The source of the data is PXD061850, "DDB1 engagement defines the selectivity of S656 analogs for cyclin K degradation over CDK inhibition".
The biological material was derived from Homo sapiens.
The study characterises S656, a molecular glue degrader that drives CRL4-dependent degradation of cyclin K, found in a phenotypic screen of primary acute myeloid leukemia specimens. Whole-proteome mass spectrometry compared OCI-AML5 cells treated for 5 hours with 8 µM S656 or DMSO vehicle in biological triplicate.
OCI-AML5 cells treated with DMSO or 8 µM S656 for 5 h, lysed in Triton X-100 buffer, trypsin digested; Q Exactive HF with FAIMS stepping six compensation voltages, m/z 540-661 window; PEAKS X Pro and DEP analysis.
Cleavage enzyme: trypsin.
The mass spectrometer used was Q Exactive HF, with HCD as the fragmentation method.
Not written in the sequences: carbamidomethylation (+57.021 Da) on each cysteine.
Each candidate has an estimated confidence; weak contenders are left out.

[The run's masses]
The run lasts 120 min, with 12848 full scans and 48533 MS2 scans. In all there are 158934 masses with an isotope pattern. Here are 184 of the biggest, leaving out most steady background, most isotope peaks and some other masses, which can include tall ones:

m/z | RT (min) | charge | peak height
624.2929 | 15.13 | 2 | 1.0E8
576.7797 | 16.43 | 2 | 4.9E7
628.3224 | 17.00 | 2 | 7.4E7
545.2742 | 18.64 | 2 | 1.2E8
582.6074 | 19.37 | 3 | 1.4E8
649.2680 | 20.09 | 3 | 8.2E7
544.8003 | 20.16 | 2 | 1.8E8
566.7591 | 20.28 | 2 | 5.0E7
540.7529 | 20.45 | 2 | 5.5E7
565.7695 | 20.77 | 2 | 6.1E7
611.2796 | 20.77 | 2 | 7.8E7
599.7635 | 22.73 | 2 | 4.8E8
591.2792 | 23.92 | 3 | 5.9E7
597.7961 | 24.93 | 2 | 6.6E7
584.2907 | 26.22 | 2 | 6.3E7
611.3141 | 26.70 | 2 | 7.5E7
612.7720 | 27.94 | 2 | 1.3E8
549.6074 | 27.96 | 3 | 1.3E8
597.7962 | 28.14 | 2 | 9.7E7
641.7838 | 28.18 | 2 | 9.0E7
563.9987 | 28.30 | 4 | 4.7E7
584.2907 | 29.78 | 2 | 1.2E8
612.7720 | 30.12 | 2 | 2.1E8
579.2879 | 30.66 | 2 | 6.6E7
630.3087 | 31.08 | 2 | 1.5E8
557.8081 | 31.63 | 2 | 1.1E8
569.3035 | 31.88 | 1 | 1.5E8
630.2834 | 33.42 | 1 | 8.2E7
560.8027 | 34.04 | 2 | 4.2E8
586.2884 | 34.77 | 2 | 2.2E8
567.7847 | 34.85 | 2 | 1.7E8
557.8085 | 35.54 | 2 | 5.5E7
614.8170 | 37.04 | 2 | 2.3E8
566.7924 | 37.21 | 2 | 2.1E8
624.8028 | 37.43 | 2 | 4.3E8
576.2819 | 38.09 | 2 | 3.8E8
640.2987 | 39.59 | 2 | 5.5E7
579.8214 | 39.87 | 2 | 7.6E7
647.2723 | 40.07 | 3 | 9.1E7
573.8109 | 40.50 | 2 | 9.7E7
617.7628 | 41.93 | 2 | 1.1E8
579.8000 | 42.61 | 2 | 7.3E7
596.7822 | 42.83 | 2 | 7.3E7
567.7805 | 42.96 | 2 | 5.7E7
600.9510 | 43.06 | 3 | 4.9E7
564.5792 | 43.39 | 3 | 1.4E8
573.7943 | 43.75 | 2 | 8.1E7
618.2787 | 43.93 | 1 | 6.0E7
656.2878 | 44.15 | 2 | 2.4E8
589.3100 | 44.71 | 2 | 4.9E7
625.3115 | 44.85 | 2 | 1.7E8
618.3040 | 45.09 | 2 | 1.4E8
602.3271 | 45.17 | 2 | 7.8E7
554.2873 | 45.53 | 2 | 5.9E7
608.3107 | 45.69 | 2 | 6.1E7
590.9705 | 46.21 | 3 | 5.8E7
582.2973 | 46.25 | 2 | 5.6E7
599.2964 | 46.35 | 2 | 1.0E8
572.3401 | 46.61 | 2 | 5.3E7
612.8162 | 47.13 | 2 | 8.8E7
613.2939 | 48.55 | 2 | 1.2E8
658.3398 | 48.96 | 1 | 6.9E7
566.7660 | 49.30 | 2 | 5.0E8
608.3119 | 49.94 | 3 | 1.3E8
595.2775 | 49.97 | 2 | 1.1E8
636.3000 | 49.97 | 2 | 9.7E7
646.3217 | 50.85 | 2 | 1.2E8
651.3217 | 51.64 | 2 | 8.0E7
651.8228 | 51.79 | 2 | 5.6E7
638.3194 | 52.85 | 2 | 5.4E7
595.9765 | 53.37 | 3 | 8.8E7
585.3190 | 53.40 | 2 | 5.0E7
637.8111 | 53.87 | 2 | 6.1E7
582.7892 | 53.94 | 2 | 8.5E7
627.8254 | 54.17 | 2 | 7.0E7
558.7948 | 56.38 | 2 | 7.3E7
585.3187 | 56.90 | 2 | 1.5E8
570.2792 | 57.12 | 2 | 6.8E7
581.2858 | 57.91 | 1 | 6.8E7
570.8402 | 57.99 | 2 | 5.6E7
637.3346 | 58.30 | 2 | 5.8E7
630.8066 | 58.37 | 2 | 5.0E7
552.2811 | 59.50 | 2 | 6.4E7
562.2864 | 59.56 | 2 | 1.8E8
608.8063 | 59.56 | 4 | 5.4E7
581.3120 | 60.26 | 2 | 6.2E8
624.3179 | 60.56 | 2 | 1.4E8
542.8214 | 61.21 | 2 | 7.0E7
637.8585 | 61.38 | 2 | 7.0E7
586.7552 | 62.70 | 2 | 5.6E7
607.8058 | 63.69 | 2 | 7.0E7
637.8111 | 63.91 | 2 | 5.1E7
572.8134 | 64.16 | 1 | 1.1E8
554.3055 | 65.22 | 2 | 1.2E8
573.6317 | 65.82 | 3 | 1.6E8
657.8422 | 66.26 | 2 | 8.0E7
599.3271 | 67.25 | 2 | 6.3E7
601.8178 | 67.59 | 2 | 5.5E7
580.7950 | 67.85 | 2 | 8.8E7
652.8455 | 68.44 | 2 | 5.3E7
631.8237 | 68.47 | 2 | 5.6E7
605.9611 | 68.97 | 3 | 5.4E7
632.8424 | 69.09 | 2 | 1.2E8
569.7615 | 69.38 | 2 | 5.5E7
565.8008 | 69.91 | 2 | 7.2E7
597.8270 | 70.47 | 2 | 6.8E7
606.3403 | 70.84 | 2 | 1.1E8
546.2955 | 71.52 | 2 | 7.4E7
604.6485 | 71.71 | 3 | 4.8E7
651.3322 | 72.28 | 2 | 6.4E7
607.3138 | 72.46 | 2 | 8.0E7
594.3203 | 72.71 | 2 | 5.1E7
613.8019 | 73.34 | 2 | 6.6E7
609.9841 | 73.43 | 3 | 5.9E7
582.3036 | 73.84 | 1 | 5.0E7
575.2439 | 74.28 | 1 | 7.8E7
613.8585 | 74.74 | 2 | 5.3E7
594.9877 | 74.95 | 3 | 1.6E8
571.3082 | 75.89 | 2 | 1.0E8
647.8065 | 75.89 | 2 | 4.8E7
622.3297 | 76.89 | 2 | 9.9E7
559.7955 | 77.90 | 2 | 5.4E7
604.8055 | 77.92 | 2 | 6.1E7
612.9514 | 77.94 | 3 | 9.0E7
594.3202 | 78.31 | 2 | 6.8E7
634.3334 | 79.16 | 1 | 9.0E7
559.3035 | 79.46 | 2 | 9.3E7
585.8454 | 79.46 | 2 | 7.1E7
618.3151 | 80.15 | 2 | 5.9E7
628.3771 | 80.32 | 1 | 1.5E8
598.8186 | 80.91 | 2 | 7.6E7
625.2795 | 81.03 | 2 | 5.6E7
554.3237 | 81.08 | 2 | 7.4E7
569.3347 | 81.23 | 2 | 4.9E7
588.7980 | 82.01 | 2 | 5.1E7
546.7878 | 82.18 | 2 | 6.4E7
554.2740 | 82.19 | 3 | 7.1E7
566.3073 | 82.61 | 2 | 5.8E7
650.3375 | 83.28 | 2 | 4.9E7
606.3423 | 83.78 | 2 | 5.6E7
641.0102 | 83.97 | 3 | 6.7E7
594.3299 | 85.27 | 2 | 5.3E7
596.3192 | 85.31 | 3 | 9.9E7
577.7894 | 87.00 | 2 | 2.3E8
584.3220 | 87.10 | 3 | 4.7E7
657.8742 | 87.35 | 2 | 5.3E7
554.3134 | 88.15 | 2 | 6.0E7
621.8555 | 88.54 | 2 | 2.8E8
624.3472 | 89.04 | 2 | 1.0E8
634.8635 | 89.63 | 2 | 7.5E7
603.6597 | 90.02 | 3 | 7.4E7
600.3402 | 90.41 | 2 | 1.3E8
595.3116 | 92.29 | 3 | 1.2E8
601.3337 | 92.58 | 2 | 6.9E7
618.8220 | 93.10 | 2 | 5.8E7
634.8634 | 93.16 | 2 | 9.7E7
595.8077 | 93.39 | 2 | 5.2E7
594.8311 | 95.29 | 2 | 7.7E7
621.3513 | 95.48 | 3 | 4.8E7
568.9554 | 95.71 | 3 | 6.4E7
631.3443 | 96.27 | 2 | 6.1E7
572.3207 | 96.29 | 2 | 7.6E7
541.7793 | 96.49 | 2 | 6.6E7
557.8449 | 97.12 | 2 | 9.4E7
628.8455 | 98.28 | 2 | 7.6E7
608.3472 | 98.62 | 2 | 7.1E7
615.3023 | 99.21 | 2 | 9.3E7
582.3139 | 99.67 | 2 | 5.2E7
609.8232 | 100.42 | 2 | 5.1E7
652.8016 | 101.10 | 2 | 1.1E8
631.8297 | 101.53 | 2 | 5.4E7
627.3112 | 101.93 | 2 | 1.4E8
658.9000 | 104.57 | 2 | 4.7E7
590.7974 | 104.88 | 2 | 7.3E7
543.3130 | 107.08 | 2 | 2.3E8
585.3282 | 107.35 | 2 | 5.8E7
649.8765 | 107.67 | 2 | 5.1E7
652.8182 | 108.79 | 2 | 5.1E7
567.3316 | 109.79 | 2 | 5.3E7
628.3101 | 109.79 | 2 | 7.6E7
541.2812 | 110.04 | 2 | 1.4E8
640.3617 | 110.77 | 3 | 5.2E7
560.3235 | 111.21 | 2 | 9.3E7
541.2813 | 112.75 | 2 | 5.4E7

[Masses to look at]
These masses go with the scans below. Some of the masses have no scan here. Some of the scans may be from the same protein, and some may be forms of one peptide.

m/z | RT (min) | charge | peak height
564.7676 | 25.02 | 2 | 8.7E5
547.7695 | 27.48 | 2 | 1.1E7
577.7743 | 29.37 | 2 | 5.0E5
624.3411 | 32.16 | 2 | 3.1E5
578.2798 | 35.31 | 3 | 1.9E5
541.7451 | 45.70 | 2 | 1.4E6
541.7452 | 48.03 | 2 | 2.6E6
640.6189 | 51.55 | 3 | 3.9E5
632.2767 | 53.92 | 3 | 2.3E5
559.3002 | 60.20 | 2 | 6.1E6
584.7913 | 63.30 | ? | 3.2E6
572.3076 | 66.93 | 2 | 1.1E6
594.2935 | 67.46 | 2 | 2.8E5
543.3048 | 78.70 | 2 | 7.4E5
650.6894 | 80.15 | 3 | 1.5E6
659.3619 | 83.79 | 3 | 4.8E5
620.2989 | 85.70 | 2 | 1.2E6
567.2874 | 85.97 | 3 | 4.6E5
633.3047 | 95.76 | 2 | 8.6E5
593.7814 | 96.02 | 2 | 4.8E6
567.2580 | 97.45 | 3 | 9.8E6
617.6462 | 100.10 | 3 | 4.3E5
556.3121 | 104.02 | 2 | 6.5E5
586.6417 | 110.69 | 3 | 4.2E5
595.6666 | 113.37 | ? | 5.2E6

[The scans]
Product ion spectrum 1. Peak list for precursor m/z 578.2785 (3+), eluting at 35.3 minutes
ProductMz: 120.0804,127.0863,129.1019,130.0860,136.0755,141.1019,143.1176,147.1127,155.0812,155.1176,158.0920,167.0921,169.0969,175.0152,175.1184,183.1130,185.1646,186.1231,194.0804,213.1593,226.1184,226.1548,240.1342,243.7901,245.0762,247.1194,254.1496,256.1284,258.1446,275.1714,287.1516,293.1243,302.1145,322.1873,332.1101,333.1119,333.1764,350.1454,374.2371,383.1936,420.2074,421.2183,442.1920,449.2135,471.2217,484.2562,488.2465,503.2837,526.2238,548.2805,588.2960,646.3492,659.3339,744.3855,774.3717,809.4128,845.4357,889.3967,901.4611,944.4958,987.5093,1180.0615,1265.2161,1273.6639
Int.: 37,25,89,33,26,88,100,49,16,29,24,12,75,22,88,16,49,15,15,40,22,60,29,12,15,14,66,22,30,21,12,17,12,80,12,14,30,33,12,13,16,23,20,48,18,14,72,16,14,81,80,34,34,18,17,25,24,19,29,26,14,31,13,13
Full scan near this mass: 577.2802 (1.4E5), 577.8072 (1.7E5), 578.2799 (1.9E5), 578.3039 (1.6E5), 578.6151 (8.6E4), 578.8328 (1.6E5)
Rank 1: (+26)-EHGVVPQADNATPSER (confidence 90%)
Source protein: DnaJ homolog subfamily C member 2 (DNAJC2, Q99543)
Matched peaks: 175.1184 y1; 488.2465 y4; 774.3717 y7; 889.3967 y8; 293.1243 b2; 350.1454 b3; 449.2135 b4; 548.2805 b5; 158.0920 y1-17; 471.2217 y4-17; 421.2183 a4; 526.2238 PQADN internal

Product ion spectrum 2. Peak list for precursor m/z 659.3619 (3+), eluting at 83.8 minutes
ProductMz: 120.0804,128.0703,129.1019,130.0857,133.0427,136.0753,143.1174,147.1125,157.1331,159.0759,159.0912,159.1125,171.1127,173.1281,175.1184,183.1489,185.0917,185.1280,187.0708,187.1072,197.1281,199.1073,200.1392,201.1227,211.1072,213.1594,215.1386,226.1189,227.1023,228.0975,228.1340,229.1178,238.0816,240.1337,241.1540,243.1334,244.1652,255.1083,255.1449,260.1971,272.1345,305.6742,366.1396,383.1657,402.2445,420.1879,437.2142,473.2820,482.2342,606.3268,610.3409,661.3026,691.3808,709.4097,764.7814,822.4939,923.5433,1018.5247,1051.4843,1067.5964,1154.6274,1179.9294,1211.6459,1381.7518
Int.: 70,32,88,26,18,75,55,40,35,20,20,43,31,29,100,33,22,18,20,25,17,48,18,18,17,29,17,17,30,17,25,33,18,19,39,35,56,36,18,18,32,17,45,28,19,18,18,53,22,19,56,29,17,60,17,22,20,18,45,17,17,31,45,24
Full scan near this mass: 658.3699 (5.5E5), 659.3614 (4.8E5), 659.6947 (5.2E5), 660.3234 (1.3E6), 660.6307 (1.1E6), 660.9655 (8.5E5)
Rank 1: (+26)-NNQVLGIGSGSTIVHAVQR (confidence 75%)
Source protein: Ribose-5-phosphate isomerase (RPIA, P49247), if the peptide is right
Matched peaks: 175.1184 y1; 402.2445 y3; 473.2820 y4; 610.3409 y5; 305.6742 y5^2; 709.4097 y6; 822.4939 y7; 923.5433 y8; 1067.5964 y10; 1154.6274 y11; 1211.6459 y12; 606.3268 y12^2; 1381.7518 y14; 691.3808 y14^2; 255.1083 b2; 383.1657 b3; 482.2342 b4; 238.0816 b2-17; 366.1396 b3-17; 228.1340 GIG internal

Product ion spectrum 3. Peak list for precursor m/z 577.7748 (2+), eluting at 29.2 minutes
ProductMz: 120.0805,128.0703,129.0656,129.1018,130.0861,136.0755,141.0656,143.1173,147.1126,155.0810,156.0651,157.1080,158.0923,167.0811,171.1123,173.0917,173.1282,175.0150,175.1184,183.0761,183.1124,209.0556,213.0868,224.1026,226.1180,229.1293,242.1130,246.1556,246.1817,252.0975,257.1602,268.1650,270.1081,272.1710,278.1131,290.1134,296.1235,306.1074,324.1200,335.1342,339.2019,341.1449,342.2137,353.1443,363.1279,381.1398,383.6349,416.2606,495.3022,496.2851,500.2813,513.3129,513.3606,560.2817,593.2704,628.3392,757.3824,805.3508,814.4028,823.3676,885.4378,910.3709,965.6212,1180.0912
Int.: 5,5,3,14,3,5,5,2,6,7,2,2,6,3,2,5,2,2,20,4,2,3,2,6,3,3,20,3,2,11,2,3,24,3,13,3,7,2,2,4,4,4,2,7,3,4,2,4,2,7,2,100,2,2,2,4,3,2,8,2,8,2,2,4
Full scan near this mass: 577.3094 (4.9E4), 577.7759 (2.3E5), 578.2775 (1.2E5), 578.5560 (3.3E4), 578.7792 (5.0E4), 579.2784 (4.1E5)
Rank 1: (+26)-ENAGEDPGLAR (confidence 90%)
Source protein: Dermcidin (DCD, P81605), a common contaminant
Matched peaks: 175.1184 y1; 246.1556 y2; 416.2606 y4; 513.3129 y5; 257.1602 y5^2; 628.3392 y6; 757.3824 y7; 814.4028 y8; 885.4378 y9; 156.0651 b1; 270.1081 b2; 341.1449 b3; 157.1080 y1-18; 158.0923 y1-17; 229.1293 y2-17; 342.2137 y3-17; 496.2851 y5-17; 252.0975 b2-18; 324.1200 b3-17; 381.1398 b4-17; 128.0703 a1; 242.1130 a2; 129.0656 AG internal; 143.1173 GL-28 internal; 155.0810 PG internal; 171.1123 GL internal; 213.0868 DP internal; 268.1650 PGL internal; 339.2019 PGLA internal

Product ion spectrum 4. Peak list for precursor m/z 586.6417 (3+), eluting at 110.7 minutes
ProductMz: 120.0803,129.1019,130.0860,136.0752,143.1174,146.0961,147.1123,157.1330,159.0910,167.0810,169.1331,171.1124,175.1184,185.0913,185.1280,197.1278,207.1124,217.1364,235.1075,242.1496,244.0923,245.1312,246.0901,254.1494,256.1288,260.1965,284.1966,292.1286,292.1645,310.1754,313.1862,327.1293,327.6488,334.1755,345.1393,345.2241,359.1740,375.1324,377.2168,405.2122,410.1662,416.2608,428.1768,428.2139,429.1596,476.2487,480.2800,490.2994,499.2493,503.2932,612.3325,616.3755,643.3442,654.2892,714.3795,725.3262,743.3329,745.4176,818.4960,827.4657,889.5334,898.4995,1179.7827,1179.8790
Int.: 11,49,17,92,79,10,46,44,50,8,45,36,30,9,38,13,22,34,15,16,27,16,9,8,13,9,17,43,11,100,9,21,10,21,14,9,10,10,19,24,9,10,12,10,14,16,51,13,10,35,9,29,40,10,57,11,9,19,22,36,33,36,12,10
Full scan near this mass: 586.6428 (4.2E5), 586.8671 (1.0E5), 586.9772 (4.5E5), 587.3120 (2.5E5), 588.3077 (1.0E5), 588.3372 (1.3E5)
Rank 1: LMNETTAVALAYGIYK (confidence 99%)
Source protein: Heat shock 70 kDa protein 4 (HSPA4, P34932) (or a close relative)
Matched peaks: 147.1123 y1; 310.1754 y2; 480.2800 y4; 643.3442 y5; 714.3795 y6; 827.4657 y7; 898.4995 y8; 245.1312 b2; 359.1740 b3; 129.1019 y1-18; 130.0860 y1-17; 292.1645 y2-18; 743.3329 b7-18; 217.1364 a2; 242.1496 AVA internal; 284.1966 VAL internal; 292.1286 AYG internal; 327.1293 NET-18 internal; 334.1755 YGI internal; 345.1393 NET internal; 375.1324 MNE internal; 405.2122 LAYG internal; 136.0752 immonium Y

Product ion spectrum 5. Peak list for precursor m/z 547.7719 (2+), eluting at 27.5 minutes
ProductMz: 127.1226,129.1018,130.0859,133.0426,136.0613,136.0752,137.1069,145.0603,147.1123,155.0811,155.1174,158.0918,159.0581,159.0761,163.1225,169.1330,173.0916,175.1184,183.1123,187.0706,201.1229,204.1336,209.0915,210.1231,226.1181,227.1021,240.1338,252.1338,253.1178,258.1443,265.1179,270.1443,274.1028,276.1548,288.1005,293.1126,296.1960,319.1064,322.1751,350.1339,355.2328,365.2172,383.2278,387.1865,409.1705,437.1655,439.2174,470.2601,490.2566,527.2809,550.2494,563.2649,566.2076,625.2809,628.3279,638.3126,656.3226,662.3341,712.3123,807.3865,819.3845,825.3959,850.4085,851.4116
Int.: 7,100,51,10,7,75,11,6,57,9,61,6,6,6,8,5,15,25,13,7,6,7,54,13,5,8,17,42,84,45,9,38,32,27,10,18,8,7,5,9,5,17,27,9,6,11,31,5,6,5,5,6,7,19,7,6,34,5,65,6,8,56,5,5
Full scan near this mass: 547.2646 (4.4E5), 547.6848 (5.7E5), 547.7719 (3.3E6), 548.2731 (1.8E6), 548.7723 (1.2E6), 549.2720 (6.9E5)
Rank 1: (+26)-DKLSGEYEK (confidence 85%)
Source protein: Heat shock 70 kDa protein 4 (HSPA4, P34932)
Matched peaks: 147.1123 y1; 276.1548 y2; 439.2174 y3; 625.2809 y5; 712.3123 y6; 825.3959 y7; 270.1443 b2; 383.2278 b3; 470.2601 b4; 527.2809 b5; 656.3226 b6; 819.3845 b7; 129.1018 y1-18; 130.0859 y1-17; 258.1443 y2-18; 550.2494 y4-18; 807.3865 y7-18; 252.1338 b2-18; 253.1178 b2-17; 365.2172 b3-18; 638.3126 b6-18; 355.2328 a3; 628.3279 a6; 145.0603 SG internal; 159.0761 GE-28 internal; 183.1123 LS-18 internal; 187.0706 GE internal; 201.1229 LS internal; 265.1179 EY-28 internal; 274.1028 SGE internal; 293.1126 EY internal; 350.1339 GEY internal; 387.1865 LSGE internal; 437.1655 SGEY internal; 136.0752 immonium Y

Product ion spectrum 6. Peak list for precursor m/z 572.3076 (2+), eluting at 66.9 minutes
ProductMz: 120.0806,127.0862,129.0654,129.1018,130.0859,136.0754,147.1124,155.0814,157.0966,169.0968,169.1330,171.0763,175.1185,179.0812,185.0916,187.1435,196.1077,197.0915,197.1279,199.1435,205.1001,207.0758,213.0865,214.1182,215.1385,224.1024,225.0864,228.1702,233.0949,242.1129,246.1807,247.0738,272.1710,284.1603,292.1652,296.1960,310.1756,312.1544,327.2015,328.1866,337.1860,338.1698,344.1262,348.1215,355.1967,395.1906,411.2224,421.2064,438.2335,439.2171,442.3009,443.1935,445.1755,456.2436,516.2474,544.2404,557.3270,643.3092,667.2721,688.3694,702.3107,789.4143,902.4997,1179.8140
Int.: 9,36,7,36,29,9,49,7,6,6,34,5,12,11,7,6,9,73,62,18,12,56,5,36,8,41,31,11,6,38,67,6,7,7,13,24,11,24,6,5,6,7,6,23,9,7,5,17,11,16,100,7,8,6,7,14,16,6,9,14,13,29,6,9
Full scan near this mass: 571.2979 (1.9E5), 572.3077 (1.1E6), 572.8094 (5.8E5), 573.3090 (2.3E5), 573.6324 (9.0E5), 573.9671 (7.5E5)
Rank 1: (+26)-QSLTMDPVVK (confidence 85%)
Source protein: Heat shock 70 kDa protein 4 (HSPA4, P34932)
Matched peaks: 147.1124 y1; 246.1807 y2; 442.3009 y4; 557.3270 y5; 688.3694 y6; 789.4143 y7; 902.4997 y8; 155.0814 b1; 242.1129 b2; 355.1967 b3; 456.2436 b4; 702.3107 b6; 129.1018 y1-18; 130.0859 y1-17; 228.1702 y2-18; 224.1024 b2-18; 225.0864 b2-17; 337.1860 b3-18; 338.1698 b3-17; 438.2335 b4-18; 439.2171 b4-17; 127.0862 a1; 214.1182 a2; 327.2015 a3; 169.1330 PV-28 internal; 185.0916 DP-28 internal; 187.1435 LT-28 internal; 197.1279 PV internal; 199.1435 VV internal; 205.1001 TM-28 internal; 213.0865 DP internal; 215.1385 LT internal; 233.0949 TM internal; 247.0738 MD internal; 296.1960 PVV internal; 312.1544 DPV internal; 344.1262 MDP internal; 348.1215 TMD internal; 411.2224 DPVV internal; 443.1935 MDPV internal; 445.1755 TMDP internal

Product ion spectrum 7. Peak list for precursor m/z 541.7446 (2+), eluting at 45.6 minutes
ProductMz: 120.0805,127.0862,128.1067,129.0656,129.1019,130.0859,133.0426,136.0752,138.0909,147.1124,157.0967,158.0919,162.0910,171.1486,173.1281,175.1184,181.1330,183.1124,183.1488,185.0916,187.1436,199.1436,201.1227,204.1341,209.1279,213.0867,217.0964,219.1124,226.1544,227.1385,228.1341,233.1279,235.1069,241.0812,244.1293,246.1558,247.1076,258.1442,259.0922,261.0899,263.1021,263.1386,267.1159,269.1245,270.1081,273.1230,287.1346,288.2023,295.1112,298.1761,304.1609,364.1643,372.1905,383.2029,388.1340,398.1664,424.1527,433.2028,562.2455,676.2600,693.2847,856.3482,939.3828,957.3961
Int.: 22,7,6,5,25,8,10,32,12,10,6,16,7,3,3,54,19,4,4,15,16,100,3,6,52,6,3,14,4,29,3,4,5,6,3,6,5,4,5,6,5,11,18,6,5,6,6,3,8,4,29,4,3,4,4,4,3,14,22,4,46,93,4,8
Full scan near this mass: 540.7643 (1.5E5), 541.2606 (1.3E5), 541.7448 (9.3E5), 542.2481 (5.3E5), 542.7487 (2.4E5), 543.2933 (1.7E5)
Rank 1: (+26)-VTYMEEER (confidence 90%)
Source protein: Heat shock 70 kDa protein 4 (HSPA4, P34932)
Matched peaks: 175.1184 y1; 304.1609 y2; 433.2028 y3; 562.2455 y4; 693.2847 y5; 856.3482 y6; 957.3961 y7; 227.1385 b2; 158.0919 y1-17; 287.1346 y2-17; 676.2600 y5-17; 939.3828 y7-18; 209.1279 b2-18; 372.1905 b3-18; 199.1436 a2; 241.0812 EE-18 internal; 259.0922 EE internal; 261.0899 ME internal; 267.1159 YM-28 internal; 295.1112 YM internal; 388.1340 EEE internal; 424.1527 YME internal; 136.0752 immonium Y

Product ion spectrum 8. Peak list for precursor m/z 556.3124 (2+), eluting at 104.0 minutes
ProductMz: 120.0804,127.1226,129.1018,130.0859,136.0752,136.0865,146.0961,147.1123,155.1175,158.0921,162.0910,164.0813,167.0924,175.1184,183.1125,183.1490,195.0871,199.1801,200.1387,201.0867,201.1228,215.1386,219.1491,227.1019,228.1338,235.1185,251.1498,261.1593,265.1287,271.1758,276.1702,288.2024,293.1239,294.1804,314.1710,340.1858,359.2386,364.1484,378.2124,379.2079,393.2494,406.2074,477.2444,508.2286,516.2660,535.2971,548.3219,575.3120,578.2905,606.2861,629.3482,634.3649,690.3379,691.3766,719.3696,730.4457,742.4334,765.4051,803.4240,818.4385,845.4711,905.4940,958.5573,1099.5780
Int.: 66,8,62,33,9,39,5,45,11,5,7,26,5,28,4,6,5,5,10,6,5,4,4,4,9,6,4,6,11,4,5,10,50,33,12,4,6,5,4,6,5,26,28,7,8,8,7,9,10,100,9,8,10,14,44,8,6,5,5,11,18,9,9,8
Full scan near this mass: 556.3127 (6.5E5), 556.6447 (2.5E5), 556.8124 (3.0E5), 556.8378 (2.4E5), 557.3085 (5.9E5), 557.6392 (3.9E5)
Rank 1: (+26)-HELAEIVFK (confidence 90%)
Source protein: Small ribosomal subunit protein uS17m (MRPS17, Q9Y2R5)
Matched peaks: 147.1123 y1; 294.1804 y2; 393.2494 y3; 164.0813 b1; 293.1239 b2; 406.2074 b3; 477.2444 b4; 606.2861 b5; 719.3696 b6; 818.4385 b7; 129.1018 y1-18; 130.0859 y1-17; 276.1702 y2-18; 136.0865 a1; 265.1287 a2; 378.2124 a3; 578.2905 a5; 691.3766 a6; 201.0867 AE internal; 314.1710 ELA internal; 120.0804 immonium F

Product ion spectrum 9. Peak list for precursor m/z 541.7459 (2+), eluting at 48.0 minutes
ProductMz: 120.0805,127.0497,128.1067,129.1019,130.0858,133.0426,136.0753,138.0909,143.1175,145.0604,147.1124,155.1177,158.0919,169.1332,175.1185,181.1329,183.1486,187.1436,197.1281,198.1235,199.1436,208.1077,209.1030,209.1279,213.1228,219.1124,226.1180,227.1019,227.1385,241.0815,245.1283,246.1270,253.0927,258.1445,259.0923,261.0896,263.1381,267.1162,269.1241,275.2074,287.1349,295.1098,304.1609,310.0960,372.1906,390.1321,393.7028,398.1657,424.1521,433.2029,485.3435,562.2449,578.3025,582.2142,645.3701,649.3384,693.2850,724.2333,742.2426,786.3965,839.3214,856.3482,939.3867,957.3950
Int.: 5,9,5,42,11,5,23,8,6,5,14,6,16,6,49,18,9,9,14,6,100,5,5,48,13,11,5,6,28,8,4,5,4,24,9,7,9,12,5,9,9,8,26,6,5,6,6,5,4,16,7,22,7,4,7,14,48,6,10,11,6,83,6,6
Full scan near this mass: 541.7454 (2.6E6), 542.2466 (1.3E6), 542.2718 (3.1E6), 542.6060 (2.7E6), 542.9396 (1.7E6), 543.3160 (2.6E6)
Same precursor as scan 7, but 2 min later. The peaks in common include that scan's b2, y1, y2, y3, y4, y5, y6 and y7.
Rank 1: (+26)-VTYMEEER (confidence 90%)
Source protein: Heat shock 70 kDa protein 4 (HSPA4, P34932)
Matched peaks: 175.1185 y1; 304.1609 y2; 433.2029 y3; 562.2449 y4; 693.2850 y5; 856.3482 y6; 957.3950 y7; 227.1385 b2; 158.0919 y1-17; 287.1349 y2-17; 839.3214 y6-17; 939.3867 y7-18; 209.1279 b2-18; 372.1906 b3-18; 199.1436 a2; 241.0815 EE-18 internal; 259.0923 EE internal; 261.0896 ME internal; 267.1162 YM-28 internal; 295.1098 YM internal; 390.1321 MEE internal; 424.1521 YME internal; 136.0753 immonium Y

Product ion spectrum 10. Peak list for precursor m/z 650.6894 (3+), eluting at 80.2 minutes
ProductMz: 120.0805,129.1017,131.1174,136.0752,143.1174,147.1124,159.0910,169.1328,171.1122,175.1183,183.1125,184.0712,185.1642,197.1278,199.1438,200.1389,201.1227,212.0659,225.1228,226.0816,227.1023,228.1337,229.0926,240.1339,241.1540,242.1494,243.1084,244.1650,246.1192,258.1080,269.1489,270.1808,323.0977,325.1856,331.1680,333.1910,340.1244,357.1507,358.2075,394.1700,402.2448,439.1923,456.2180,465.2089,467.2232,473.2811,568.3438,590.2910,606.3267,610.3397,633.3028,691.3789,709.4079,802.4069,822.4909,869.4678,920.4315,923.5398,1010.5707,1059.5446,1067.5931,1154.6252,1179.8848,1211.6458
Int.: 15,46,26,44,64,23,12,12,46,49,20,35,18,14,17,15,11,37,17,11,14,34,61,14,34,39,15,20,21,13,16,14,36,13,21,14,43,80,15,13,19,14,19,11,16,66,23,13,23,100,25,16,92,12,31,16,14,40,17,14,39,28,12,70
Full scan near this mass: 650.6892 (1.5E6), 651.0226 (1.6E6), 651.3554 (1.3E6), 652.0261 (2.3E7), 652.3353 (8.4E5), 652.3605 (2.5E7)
Rank 1: NNQVLGIGSGSTIVHAVQR (confidence 99%)
Source protein: Ribose-5-phosphate isomerase (RPIA, P49247)
Matched peaks: 175.1183 y1; 402.2448 y3; 473.2811 y4; 610.3397 y5; 709.4079 y6; 822.4909 y7; 923.5398 y8; 1010.5707 y9; 1067.5931 y10; 1154.6252 y11; 1211.6458 y12; 606.3267 y12^2; 691.3789 y14^2; 229.0926 b2; 357.1507 b3; 456.2180 b4; 212.0659 b2-17; 340.1244 b3-17; 439.1923 b4-17; 143.1174 LG-28 internal; 171.1122 LG internal; 200.1389 QV-28 internal; 228.1337 QV internal; 243.1084 NQ internal; 270.1808 VLG internal

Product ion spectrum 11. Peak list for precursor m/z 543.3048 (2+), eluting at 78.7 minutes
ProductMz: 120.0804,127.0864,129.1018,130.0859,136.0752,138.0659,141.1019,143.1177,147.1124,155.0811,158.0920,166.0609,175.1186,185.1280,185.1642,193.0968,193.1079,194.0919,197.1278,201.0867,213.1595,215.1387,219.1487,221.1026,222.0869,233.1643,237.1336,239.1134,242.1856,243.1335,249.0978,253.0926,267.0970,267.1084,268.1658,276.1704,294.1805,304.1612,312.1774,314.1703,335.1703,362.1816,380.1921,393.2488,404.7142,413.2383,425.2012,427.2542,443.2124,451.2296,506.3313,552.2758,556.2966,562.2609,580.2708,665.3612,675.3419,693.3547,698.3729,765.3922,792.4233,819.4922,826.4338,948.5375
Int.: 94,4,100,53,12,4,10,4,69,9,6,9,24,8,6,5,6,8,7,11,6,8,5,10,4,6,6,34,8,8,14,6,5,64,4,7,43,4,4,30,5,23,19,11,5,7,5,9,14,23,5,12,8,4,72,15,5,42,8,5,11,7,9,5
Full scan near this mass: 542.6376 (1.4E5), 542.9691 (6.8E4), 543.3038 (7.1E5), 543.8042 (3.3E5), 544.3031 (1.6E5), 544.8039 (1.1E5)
Relative to scan 8, this peptide measures about 26.02 Da lighter. Recurring here: that scan's y1, y2 and y3. Moved by the same mass: that scan's b2 to 267.1084, b3 to 380.1921, b4 to 451.2296, b5 to 580.2708, b6 to 693.3547.
Rank 1: HELAEIVFK (confidence 99%)
Source protein: Small ribosomal subunit protein uS17m (MRPS17, Q9Y2R5)
Matched peaks: 147.1124 y1; 294.1805 y2; 393.2488 y3; 506.3313 y4; 819.4922 y7; 948.5375 y8; 267.1084 b2; 380.1921 b3; 451.2296 b4; 580.2708 b5; 693.3547 b6; 792.4233 b7; 129.1018 y1-18; 130.0859 y1-17; 276.1704 y2-18; 249.0978 b2-18; 362.1816 b3-18; 562.2609 b5-18; 675.3419 b6-18; 239.1134 a2; 552.2758 a5; 665.3612 a6; 185.1280 LA internal; 185.1642 IV-28 internal; 201.0867 AE internal; 213.1595 IV internal; 215.1387 EL-28 internal; 243.1335 EL internal; 314.1703 ELA internal; 413.2383 AEIV internal; 427.2542 LAEI internal; 443.2124 ELAE internal; 120.0804 immonium F

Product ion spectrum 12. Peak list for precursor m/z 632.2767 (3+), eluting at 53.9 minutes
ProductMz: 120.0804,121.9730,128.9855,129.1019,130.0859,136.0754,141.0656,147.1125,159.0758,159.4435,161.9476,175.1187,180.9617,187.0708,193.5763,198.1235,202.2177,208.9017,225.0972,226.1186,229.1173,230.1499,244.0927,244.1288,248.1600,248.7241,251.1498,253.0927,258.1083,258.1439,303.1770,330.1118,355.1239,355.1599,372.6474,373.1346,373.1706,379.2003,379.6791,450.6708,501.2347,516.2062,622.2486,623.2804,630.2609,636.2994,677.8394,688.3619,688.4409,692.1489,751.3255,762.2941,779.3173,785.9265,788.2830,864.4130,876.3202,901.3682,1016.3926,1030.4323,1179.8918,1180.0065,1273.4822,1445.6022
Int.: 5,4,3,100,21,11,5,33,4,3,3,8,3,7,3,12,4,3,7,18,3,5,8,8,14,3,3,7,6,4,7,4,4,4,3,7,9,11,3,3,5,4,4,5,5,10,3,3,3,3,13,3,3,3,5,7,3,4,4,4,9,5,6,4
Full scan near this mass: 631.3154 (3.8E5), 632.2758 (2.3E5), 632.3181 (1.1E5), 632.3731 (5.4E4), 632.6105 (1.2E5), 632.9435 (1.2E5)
Rank 1: N(deam)KEDQYDHLDAADMTK (confidence 98%)
Source protein: Heat shock 70 kDa protein 4 (HSPA4, P34932)
Matched peaks: 147.1125 y1; 248.1600 y2; 379.2003 y3; 636.2994 y6; 751.3255 y7; 864.4130 y8; 501.2347 y9^2; 244.1288 b2; 373.1706 b3; 779.3173 b6; 516.2062 b8^2; 630.2609 b10^2; 129.1019 y1-18; 130.0859 y1-17; 230.1499 y2-18; 226.1186 b2-18; 355.1599 b3-18; 762.2941 b6-17; 258.1083 DAA internal; 355.1239 EDQ-18 internal; 373.1346 EDQ internal; 136.0754 immonium Y

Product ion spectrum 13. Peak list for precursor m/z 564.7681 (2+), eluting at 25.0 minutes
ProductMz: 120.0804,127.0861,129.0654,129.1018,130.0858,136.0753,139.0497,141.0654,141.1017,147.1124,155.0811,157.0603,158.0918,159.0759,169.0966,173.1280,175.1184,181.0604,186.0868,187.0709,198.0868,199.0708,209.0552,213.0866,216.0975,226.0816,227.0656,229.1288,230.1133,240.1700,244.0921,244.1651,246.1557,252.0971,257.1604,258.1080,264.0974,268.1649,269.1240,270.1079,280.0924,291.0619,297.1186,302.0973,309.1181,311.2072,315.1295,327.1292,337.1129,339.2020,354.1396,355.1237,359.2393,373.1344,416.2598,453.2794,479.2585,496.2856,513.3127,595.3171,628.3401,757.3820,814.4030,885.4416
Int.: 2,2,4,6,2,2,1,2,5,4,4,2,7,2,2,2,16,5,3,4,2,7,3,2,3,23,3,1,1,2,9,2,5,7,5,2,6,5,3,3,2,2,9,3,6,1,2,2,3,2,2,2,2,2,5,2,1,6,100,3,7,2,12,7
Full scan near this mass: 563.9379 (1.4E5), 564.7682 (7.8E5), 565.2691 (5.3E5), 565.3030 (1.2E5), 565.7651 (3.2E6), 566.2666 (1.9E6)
Compared with scan 3, this peptide measures about 26.01 Da lighter. Shared peaks include scan 3's y2, y4, y5, y5^2, y6, y7, y8 and y9. Moved by the same mass: scan 3's b2 to 244.0921, b3 to 315.1295.
Rank 1: ENAGEDPGLAR (confidence 99%)
Source protein: Dermcidin (DCD, P81605), a common contaminant
Matched peaks: 175.1184 y1; 246.1557 y2; 359.2393 y3; 416.2598 y4; 513.3127 y5; 257.1604 y5^2; 628.3401 y6; 757.3820 y7; 814.4030 y8; 885.4416 y9; 244.0921 b2; 315.1295 b3; 158.0918 y1-17; 229.1288 y2-17; 496.2856 y5-17; 226.0816 b2-18; 227.0656 b2-17; 297.1186 b3-18; 354.1396 b4-18; 355.1237 b4-17; 216.0975 a2; 127.0861 PG-28 internal; 129.0654 AG internal; 155.0811 PG internal; 159.0759 GE-28 internal; 186.0868 NA internal; 187.0709 GE internal; 213.0866 DP internal; 258.1080 AGE internal; 268.1649 PGL internal; 270.1079 DPG internal; 302.0973 GED internal; 339.2020 PGLA internal; 373.1344 AGED internal

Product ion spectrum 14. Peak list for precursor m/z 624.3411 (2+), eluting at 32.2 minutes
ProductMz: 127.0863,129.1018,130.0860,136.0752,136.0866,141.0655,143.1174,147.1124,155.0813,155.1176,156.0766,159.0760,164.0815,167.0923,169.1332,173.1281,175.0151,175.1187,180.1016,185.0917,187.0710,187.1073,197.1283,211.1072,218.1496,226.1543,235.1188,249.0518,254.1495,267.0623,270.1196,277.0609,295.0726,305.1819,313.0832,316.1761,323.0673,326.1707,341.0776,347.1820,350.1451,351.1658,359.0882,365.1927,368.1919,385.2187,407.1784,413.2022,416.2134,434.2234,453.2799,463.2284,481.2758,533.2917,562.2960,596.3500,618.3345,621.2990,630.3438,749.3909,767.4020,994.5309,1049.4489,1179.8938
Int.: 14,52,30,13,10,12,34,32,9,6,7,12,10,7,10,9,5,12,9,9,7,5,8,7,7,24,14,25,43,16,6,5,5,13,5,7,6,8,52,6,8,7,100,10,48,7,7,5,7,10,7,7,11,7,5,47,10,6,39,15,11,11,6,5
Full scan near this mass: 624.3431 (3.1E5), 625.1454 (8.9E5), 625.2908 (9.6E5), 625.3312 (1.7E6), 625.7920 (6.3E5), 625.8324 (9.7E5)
Rank 1: (+26)-VQNIHPVESAK (confidence 90%)
Source protein: Nucleobindin-2 (NUCB2, P80303)
Matched peaks: 147.1124 y1; 218.1496 y2; 305.1819 y3; 434.2234 y4; 533.2917 y5; 630.3438 y6; 767.4020 y7; 994.5309 y9; 254.1495 b2; 368.1919 b3; 481.2758 b4; 618.3345 b5; 129.1018 y1-18; 130.0860 y1-17; 416.2134 y4-18; 749.3909 y7-18; 351.1658 b3-17; 226.1543 a2; 453.2799 a4; 326.1707 PVE internal; 365.1927 NIH internal; 413.2022 PVES internal; 463.2284 HPVE internal

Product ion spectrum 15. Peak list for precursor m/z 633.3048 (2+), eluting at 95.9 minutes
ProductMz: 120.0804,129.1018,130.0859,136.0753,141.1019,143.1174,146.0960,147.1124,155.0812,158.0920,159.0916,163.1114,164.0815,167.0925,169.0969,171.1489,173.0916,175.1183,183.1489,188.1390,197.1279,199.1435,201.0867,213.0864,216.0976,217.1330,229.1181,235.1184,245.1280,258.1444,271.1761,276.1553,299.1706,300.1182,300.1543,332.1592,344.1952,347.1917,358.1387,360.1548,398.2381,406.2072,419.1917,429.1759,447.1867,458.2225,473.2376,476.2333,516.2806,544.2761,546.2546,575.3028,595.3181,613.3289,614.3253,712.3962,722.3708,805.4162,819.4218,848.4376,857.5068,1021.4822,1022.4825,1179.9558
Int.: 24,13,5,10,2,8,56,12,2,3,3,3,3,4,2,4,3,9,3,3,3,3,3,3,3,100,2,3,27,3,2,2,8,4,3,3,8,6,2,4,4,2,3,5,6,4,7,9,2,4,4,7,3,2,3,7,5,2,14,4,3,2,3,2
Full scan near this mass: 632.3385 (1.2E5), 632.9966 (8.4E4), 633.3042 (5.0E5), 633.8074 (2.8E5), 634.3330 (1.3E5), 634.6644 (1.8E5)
Rank 1: (+26)-AFSDPFVEAEK (confidence 90%)
Source protein: Heat shock 70 kDa protein 4 (HSPA4, P34932)
Matched peaks: 147.1124 y1; 276.1553 y2; 347.1917 y3; 476.2333 y4; 575.3028 y5; 722.3708 y6; 819.4218 y7; 1021.4822 y9; 245.1280 b2; 332.1592 b3; 447.1867 b4; 129.1018 y1-18; 130.0859 y1-17; 258.1444 y2-18; 458.2225 y4-18; 429.1759 b4-18; 217.1330 a2; 419.1917 a4; 173.0916 EA-28 internal; 201.0867 EA internal; 213.0864 DP internal; 229.1181 VE internal; 300.1182 SDP internal; 300.1543 VEA internal; 344.1952 PFV internal; 360.1548 DPF internal; 473.2376 PFVE internal; 544.2761 PFVEA internal; 120.0804 immonium F; 1022.4825 y9 isotope

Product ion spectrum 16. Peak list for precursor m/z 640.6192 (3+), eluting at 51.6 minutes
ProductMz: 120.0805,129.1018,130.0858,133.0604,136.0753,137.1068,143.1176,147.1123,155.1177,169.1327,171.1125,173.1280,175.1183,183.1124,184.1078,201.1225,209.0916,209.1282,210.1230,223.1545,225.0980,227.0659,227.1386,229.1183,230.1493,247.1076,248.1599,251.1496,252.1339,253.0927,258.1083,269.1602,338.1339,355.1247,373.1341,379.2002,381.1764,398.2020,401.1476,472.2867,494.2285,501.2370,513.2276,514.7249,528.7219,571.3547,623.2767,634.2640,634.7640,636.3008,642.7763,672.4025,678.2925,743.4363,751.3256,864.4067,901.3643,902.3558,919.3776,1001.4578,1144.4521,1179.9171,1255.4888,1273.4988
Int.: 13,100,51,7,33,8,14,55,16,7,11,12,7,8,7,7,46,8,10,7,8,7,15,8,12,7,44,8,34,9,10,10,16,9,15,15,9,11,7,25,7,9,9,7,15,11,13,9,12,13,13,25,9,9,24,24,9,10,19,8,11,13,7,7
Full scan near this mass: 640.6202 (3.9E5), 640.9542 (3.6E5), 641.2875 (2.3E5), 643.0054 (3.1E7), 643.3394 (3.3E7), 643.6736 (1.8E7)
Against scan 12, this peptide measures about 25.03 Da heavier. Shared peaks include that scan's y1, y2, y3, y6, y7, y8 and y9^2. Moved by the same mass, divided by the ion's charge: scan 12's b2 to 269.1602, b3 to 398.2020, b8^2 to 528.7219, b10^2 to 642.7763.
Rank 1: (+26)-NKEDQYDHLDAADMTK (confidence 90%)
Source protein: Heat shock 70 kDa protein 4 (HSPA4, P34932)
Matched peaks: 147.1123 y1; 248.1599 y2; 379.2002 y3; 494.2285 y4; 636.3008 y6; 751.3256 y7; 864.4067 y8; 501.2370 y9^2; 269.1602 b2; 398.2020 b3; 513.2276 b4; 919.3776 b7; 528.7219 b8^2; 642.7763 b10^2; 678.2925 b11^2; 129.1018 y1-18; 130.0858 y1-17; 230.1493 y2-18; 251.1496 b2-18; 252.1339 b2-17; 381.1764 b3-17; 623.2767 b5-18; 901.3643 b7-18; 902.3558 b7-17; 634.2640 b10-17^2; 201.1225 LD-28 internal; 225.0980 DH-28 internal; 229.1183 LD internal; 253.0927 DH internal; 258.1083 DAA internal; 355.1247 EDQ-18 internal; 373.1341 EDQ internal; 136.0753 immonium Y; 634.7640 b10-17^2 isotope

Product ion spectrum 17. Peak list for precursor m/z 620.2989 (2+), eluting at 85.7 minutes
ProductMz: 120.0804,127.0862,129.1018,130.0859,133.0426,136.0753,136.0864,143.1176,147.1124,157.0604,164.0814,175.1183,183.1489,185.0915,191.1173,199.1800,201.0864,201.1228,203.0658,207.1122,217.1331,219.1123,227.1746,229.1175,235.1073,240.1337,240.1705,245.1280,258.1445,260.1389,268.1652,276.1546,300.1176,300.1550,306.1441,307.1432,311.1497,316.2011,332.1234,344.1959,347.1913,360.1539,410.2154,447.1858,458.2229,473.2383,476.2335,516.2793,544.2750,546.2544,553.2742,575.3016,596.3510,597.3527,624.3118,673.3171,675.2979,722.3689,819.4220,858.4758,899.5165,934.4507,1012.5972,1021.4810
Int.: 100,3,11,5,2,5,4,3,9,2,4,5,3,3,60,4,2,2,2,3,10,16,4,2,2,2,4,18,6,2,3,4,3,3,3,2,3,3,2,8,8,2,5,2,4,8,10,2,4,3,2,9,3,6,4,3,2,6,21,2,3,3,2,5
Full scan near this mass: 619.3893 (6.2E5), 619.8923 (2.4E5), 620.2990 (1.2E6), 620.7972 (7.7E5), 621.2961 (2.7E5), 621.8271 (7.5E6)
Compared with scan 15, the neutral mass is about 26.01 Da lighter. Shared peaks include scan 15's y1, y2, y3, y4, y5, y6, y7 and y9. Moved by the same mass: scan 15's b2 to 219.1123, b3 to 306.1441.
Rank 1: AFSDPFVEAEK (confidence 99%)
Source protein: Heat shock 70 kDa protein 4 (HSPA4, P34932)
Matched peaks: 147.1124 y1; 276.1546 y2; 347.1913 y3; 476.2335 y4; 575.3016 y5; 722.3689 y6; 819.4220 y7; 410.2154 y7^2; 934.4507 y8; 1021.4810 y9; 219.1123 b2; 306.1441 b3; 129.1018 y1-18; 130.0859 y1-17; 258.1445 y2-18; 458.2229 y4-18; 191.1173 a2; 201.0864 EA internal; 201.1228 VE-28 internal; 203.0658 SD internal; 207.1122 FS-28 internal; 217.1331 PF-28 internal; 229.1175 VE internal; 235.1073 FS internal; 245.1280 PF internal; 300.1176 SDP internal; 300.1550 VEA internal; 344.1959 PFV internal; 360.1539 DPF internal; 447.1858 FSDP internal; 473.2383 PFVE internal; 544.2750 PFVEA internal; 673.3171 PFVEAE internal; 120.0804 immonium F

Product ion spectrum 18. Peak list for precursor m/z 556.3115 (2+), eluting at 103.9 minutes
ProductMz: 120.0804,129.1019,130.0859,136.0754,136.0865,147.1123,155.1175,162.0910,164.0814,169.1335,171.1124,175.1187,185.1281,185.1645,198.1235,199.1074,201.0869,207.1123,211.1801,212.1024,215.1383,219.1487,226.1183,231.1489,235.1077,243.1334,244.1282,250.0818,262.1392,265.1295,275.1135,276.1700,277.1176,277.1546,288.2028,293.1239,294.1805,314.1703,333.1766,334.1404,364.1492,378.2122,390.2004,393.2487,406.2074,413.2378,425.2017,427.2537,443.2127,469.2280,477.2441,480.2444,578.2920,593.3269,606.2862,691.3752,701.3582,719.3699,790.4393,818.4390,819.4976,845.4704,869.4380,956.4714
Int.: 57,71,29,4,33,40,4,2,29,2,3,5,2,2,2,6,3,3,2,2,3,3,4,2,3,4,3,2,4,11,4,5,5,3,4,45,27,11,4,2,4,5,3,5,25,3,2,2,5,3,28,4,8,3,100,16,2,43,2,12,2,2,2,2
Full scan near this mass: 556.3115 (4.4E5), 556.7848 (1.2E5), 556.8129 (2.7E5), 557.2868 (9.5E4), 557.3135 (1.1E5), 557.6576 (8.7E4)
The same precursor as scan 8 and at about the same time. Shared peaks include that scan's b3, b4, b5, b6, b7, y1, y2 and y3.
Rank 1: (+26)-HELAEIVFK (confidence 90%)
Source protein: Small ribosomal subunit protein uS17m (MRPS17, Q9Y2R5)
Matched peaks: 147.1123 y1; 294.1805 y2; 393.2487 y3; 819.4976 y7; 164.0814 b1; 293.1239 b2; 406.2074 b3; 477.2441 b4; 606.2862 b5; 719.3699 b6; 818.4390 b7; 129.1019 y1-18; 130.0859 y1-17; 276.1700 y2-18; 277.1546 y2-17; 275.1135 b2-18; 701.3582 b6-18; 136.0865 a1; 265.1295 a2; 378.2122 a3; 578.2920 a5; 691.3752 a6; 790.4393 a7; 185.1281 LA internal; 201.0869 AE internal; 215.1383 EL-28 internal; 243.1334 EL internal; 314.1703 ELA internal; 413.2378 AEIV internal; 427.2537 LAEI internal; 443.2127 ELAE internal; 120.0804 immonium F

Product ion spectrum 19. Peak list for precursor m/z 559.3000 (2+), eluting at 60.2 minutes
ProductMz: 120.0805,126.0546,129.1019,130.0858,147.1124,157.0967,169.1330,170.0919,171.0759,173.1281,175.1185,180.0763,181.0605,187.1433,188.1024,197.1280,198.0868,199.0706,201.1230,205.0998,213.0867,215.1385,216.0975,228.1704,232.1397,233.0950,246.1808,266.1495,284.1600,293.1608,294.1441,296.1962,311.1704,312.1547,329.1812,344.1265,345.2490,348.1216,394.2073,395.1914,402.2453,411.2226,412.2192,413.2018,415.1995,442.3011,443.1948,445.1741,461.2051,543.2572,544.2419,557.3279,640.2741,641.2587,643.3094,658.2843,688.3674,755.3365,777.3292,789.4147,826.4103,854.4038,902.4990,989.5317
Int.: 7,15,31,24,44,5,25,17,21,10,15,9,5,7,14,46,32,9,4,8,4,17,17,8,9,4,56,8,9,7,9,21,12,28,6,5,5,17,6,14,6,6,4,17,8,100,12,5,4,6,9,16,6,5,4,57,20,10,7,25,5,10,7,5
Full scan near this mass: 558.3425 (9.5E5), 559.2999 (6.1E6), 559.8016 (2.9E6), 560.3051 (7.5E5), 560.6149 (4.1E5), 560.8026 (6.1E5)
Relative to scan 6, the neutral mass is about 26.02 Da lighter. Shared peaks include that scan's y1, y2, y4, y5, y6, y7 and y8. Moved by the same mass: scan 6's b2 to 216.0975, b3 to 329.1812.
Rank 1: QSLTMDPVVK (confidence 99%)
Source protein: Heat shock 70 kDa protein 4 (HSPA4, P34932)
Matched peaks: 147.1124 y1; 246.1808 y2; 345.2490 y3; 442.3011 y4; 557.3279 y5; 688.3674 y6; 789.4147 y7; 902.4990 y8; 989.5317 y9; 216.0975 b2; 329.1812 b3; 129.1019 y1-18; 130.0858 y1-17; 228.1704 y2-18; 198.0868 b2-18; 199.0706 b2-17; 311.1704 b3-18; 312.1547 b3-17; 412.2192 b4-18; 413.2018 b4-17; 543.2572 b5-18; 544.2419 b5-17; 658.2843 b6-18; 755.3365 b7-18; 854.4038 b8-18; 188.1024 a2; 169.1330 PV-28 internal; 173.1281 SL-28 internal; 187.1433 LT-28 internal; 197.1280 PV internal; 201.1230 SL internal; 205.0998 TM-28 internal; 213.0867 DP internal; 215.1385 LT internal; 233.0950 TM internal; 296.1962 PVV internal; 344.1265 MDP internal; 348.1216 TMD internal; 411.2226 DPVV internal; 443.1948 MDPV internal; 445.1741 TMDP internal; 461.2051 LTMD internal

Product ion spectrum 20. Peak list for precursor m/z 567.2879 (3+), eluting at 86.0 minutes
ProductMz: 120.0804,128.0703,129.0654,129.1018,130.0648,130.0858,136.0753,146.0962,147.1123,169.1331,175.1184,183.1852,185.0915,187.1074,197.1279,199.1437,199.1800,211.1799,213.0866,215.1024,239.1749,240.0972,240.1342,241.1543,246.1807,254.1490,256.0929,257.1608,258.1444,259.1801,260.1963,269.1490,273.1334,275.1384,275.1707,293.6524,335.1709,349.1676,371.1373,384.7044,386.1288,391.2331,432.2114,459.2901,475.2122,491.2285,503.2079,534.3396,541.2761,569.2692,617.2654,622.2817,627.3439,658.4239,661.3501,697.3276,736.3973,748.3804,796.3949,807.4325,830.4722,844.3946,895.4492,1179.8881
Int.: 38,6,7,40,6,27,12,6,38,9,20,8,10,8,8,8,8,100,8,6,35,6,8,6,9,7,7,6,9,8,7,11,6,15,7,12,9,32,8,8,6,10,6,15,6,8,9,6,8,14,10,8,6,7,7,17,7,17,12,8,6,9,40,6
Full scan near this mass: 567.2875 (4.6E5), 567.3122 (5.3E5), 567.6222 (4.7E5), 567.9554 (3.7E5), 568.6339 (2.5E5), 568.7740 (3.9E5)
Rank 1: (+26)-LEYHQVIQQMEQK (confidence 90%)
Source protein: Nucleobindin-2 (NUCB2, P80303)
Matched peaks: 147.1123 y1; 275.1707 y2; 269.1490 b2; 432.2114 b3; 569.2692 b4; 697.3276 b5; 349.1676 b5^2; 796.3949 b6; 129.1018 y1-18; 130.0858 y1-17; 257.1608 y2-18; 258.1444 y2-17; 241.1543 a2; 541.2761 a4; 136.0753 immonium Y

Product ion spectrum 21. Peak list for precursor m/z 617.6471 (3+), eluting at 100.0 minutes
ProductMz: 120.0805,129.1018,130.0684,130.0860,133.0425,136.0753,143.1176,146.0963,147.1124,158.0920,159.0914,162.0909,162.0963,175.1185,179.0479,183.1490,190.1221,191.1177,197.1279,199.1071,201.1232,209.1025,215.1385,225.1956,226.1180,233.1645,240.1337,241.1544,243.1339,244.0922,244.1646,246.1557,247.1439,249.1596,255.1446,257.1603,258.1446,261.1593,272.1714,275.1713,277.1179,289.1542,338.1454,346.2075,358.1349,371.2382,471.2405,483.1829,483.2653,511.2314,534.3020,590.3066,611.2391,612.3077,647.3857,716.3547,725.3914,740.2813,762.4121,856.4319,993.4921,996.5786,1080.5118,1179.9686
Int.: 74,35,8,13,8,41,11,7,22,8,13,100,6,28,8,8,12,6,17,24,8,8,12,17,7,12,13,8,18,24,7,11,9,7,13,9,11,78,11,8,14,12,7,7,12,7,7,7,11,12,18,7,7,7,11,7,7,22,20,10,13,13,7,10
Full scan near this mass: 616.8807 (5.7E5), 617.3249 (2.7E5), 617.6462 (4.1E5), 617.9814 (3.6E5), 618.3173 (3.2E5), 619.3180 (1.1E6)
Rank 1: (+26)-VYNENLVHMIEHAQK (confidence 85%)
Source protein: Pre-mRNA-splicing factor SPF27 (BCAS2, O75934)
Matched peaks: 147.1124 y1; 275.1713 y2; 346.2075 y3; 483.2653 y4; 612.3077 y5; 725.3914 y6; 856.4319 y7; 993.4921 y8; 289.1542 b2; 129.1018 y1-18; 130.0860 y1-17; 257.1603 y2-18; 258.1446 y2-17; 716.3547 y12-17^2; 261.1593 a2; 338.1454 EHA internal; 358.1349 NEN internal; 511.2314 HMIE internal; 136.0753 immonium Y

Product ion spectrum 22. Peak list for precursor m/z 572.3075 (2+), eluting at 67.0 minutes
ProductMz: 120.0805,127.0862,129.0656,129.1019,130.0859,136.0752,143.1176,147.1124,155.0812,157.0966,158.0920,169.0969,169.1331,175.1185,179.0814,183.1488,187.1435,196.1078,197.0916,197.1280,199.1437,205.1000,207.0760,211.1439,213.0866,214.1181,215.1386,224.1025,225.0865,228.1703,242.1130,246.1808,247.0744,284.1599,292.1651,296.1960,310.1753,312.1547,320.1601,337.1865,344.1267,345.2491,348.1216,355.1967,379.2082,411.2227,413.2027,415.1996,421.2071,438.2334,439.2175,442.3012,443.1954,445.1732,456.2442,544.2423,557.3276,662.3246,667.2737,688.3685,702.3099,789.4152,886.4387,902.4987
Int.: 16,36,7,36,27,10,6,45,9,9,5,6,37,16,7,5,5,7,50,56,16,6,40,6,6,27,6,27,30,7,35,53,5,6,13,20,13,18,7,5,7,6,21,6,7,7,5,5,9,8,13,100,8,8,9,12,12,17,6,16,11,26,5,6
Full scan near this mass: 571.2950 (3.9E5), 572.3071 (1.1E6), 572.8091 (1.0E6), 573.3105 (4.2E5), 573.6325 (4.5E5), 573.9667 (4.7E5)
The same precursor as scan 6 and at about the same time. The peaks in common include scan 6's b6, y1, y2, y4, y5, y6, y7 and y8.
Rank 1: (+26)-QSLTMDPVVK (confidence 90%)
Source protein: Heat shock 70 kDa protein 4 (HSPA4, P34932)
Matched peaks: 147.1124 y1; 246.1808 y2; 345.2491 y3; 442.3012 y4; 557.3276 y5; 688.3685 y6; 789.4152 y7; 902.4987 y8; 155.0812 b1; 242.1130 b2; 355.1967 b3; 456.2442 b4; 702.3099 b6; 129.1019 y1-18; 130.0859 y1-17; 228.1703 y2-18; 224.1025 b2-18; 225.0865 b2-17; 337.1865 b3-18; 438.2334 b4-18; 439.2175 b4-17; 127.0862 a1; 214.1181 a2; 169.1331 PV-28 internal; 187.1435 LT-28 internal; 197.1280 PV internal; 199.1437 VV internal; 213.0866 DP internal; 215.1386 LT internal; 247.0744 MD internal; 296.1960 PVV internal; 312.1547 DPV internal; 344.1267 MDP internal; 348.1216 TMD internal; 411.2227 DPVV internal; 443.1954 MDPV internal; 445.1732 TMDP internal

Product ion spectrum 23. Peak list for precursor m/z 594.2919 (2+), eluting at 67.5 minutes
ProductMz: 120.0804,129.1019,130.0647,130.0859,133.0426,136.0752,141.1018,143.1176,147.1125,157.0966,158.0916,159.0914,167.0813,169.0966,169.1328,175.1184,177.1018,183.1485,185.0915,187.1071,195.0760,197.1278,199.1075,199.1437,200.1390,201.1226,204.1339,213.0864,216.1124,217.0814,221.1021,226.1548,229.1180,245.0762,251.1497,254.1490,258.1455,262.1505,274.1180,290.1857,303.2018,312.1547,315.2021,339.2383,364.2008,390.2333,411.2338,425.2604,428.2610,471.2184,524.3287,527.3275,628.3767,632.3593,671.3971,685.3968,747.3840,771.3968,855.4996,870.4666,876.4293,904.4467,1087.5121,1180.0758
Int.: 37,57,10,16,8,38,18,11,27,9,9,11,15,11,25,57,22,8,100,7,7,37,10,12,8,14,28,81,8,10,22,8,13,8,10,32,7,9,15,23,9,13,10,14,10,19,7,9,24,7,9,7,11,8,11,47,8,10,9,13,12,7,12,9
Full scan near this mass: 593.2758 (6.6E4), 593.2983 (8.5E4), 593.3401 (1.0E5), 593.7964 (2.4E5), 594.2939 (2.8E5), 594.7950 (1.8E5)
Rank 1: (+26)-DAVEDLESVGK (confidence 75%)
Source protein: Dermcidin (DCD, P81605), a common contaminant, if the peptide is right
Matched peaks: 147.1125 y1; 204.1339 y2; 303.2018 y3; 390.2333 y4; 632.3593 y6; 747.3840 y7; 876.4293 y8; 213.0864 b2; 312.1547 b3; 129.1019 y1-18; 130.0859 y1-17; 187.1071 y2-17; 195.0760 b2-18; 185.0915 a2

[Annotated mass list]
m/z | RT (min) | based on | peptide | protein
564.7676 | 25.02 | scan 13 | ENAGEDPGLAR | DCD, a contaminant
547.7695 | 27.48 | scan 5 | (+26)-DKLSGEYEK | HSPA4
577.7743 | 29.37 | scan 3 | (+26)-ENAGEDPGLAR | DCD, a contaminant
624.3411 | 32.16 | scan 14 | (+26)-VQNIHPVESAK | NUCB2
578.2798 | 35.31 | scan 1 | (+26)-EHGVVPQADNATPSER | DNAJC2
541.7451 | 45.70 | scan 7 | (+26)-VTYMEEER | HSPA4
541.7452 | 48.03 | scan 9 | (+26)-VTYMEEER | HSPA4
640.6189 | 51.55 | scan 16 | (+26)-NKEDQYDHLDAADMTK | HSPA4
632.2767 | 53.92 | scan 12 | N(deam)KEDQYDHLDAADMTK | HSPA4
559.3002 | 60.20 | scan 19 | QSLTMDPVVK | HSPA4
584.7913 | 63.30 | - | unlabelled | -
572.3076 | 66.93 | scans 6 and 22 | (+26)-QSLTMDPVVK | HSPA4
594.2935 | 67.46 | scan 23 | (+26)-DAVEDLESVGK (uncertain) | DCD, a contaminant, if the peptide is right
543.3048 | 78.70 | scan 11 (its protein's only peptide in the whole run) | HELAEIVFK | MRPS17 (rests on one peptide)
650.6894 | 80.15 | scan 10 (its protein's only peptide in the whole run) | NNQVLGIGSGSTIVHAVQR | RPIA (rests on one peptide)
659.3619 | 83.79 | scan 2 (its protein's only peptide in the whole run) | (+26)-NNQVLGIGSGSTIVHAVQR (uncertain) | RPIA, if the peptide is right (rests on one peptide)
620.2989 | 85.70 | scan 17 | AFSDPFVEAEK | HSPA4
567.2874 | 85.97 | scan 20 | (+26)-LEYHQVIQQMEQK | NUCB2
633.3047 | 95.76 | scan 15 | (+26)-AFSDPFVEAEK | HSPA4
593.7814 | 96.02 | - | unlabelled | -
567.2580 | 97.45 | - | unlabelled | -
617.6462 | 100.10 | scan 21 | (+26)-VYNENLVHMIEHAQK | BCAS2
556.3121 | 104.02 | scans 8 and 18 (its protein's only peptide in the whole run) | (+26)-HELAEIVFK | MRPS17 (rests on one peptide)
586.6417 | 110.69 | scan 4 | LMNETTAVALAYGIYK | HSPA4 (or a close relative)
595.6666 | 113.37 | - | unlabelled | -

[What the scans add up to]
- Scans 4, 5, 6, 7, 9, 12, 15, 16, 17, 19 and 22: 6 peptides of Heat shock 70 kDa protein 4 (HSPA4, P34932). These scans cover residues 74-84, 103-110, 170-185, 630-638, 718-733 and 755-764 of its 840 residues. 1 of the peptides could also come from a close relative.
- Scans 14 and 20: 2 peptides of Nucleobindin-2 (NUCB2, P80303). These scans cover residues 34-44 and 387-399 of its 420 residues.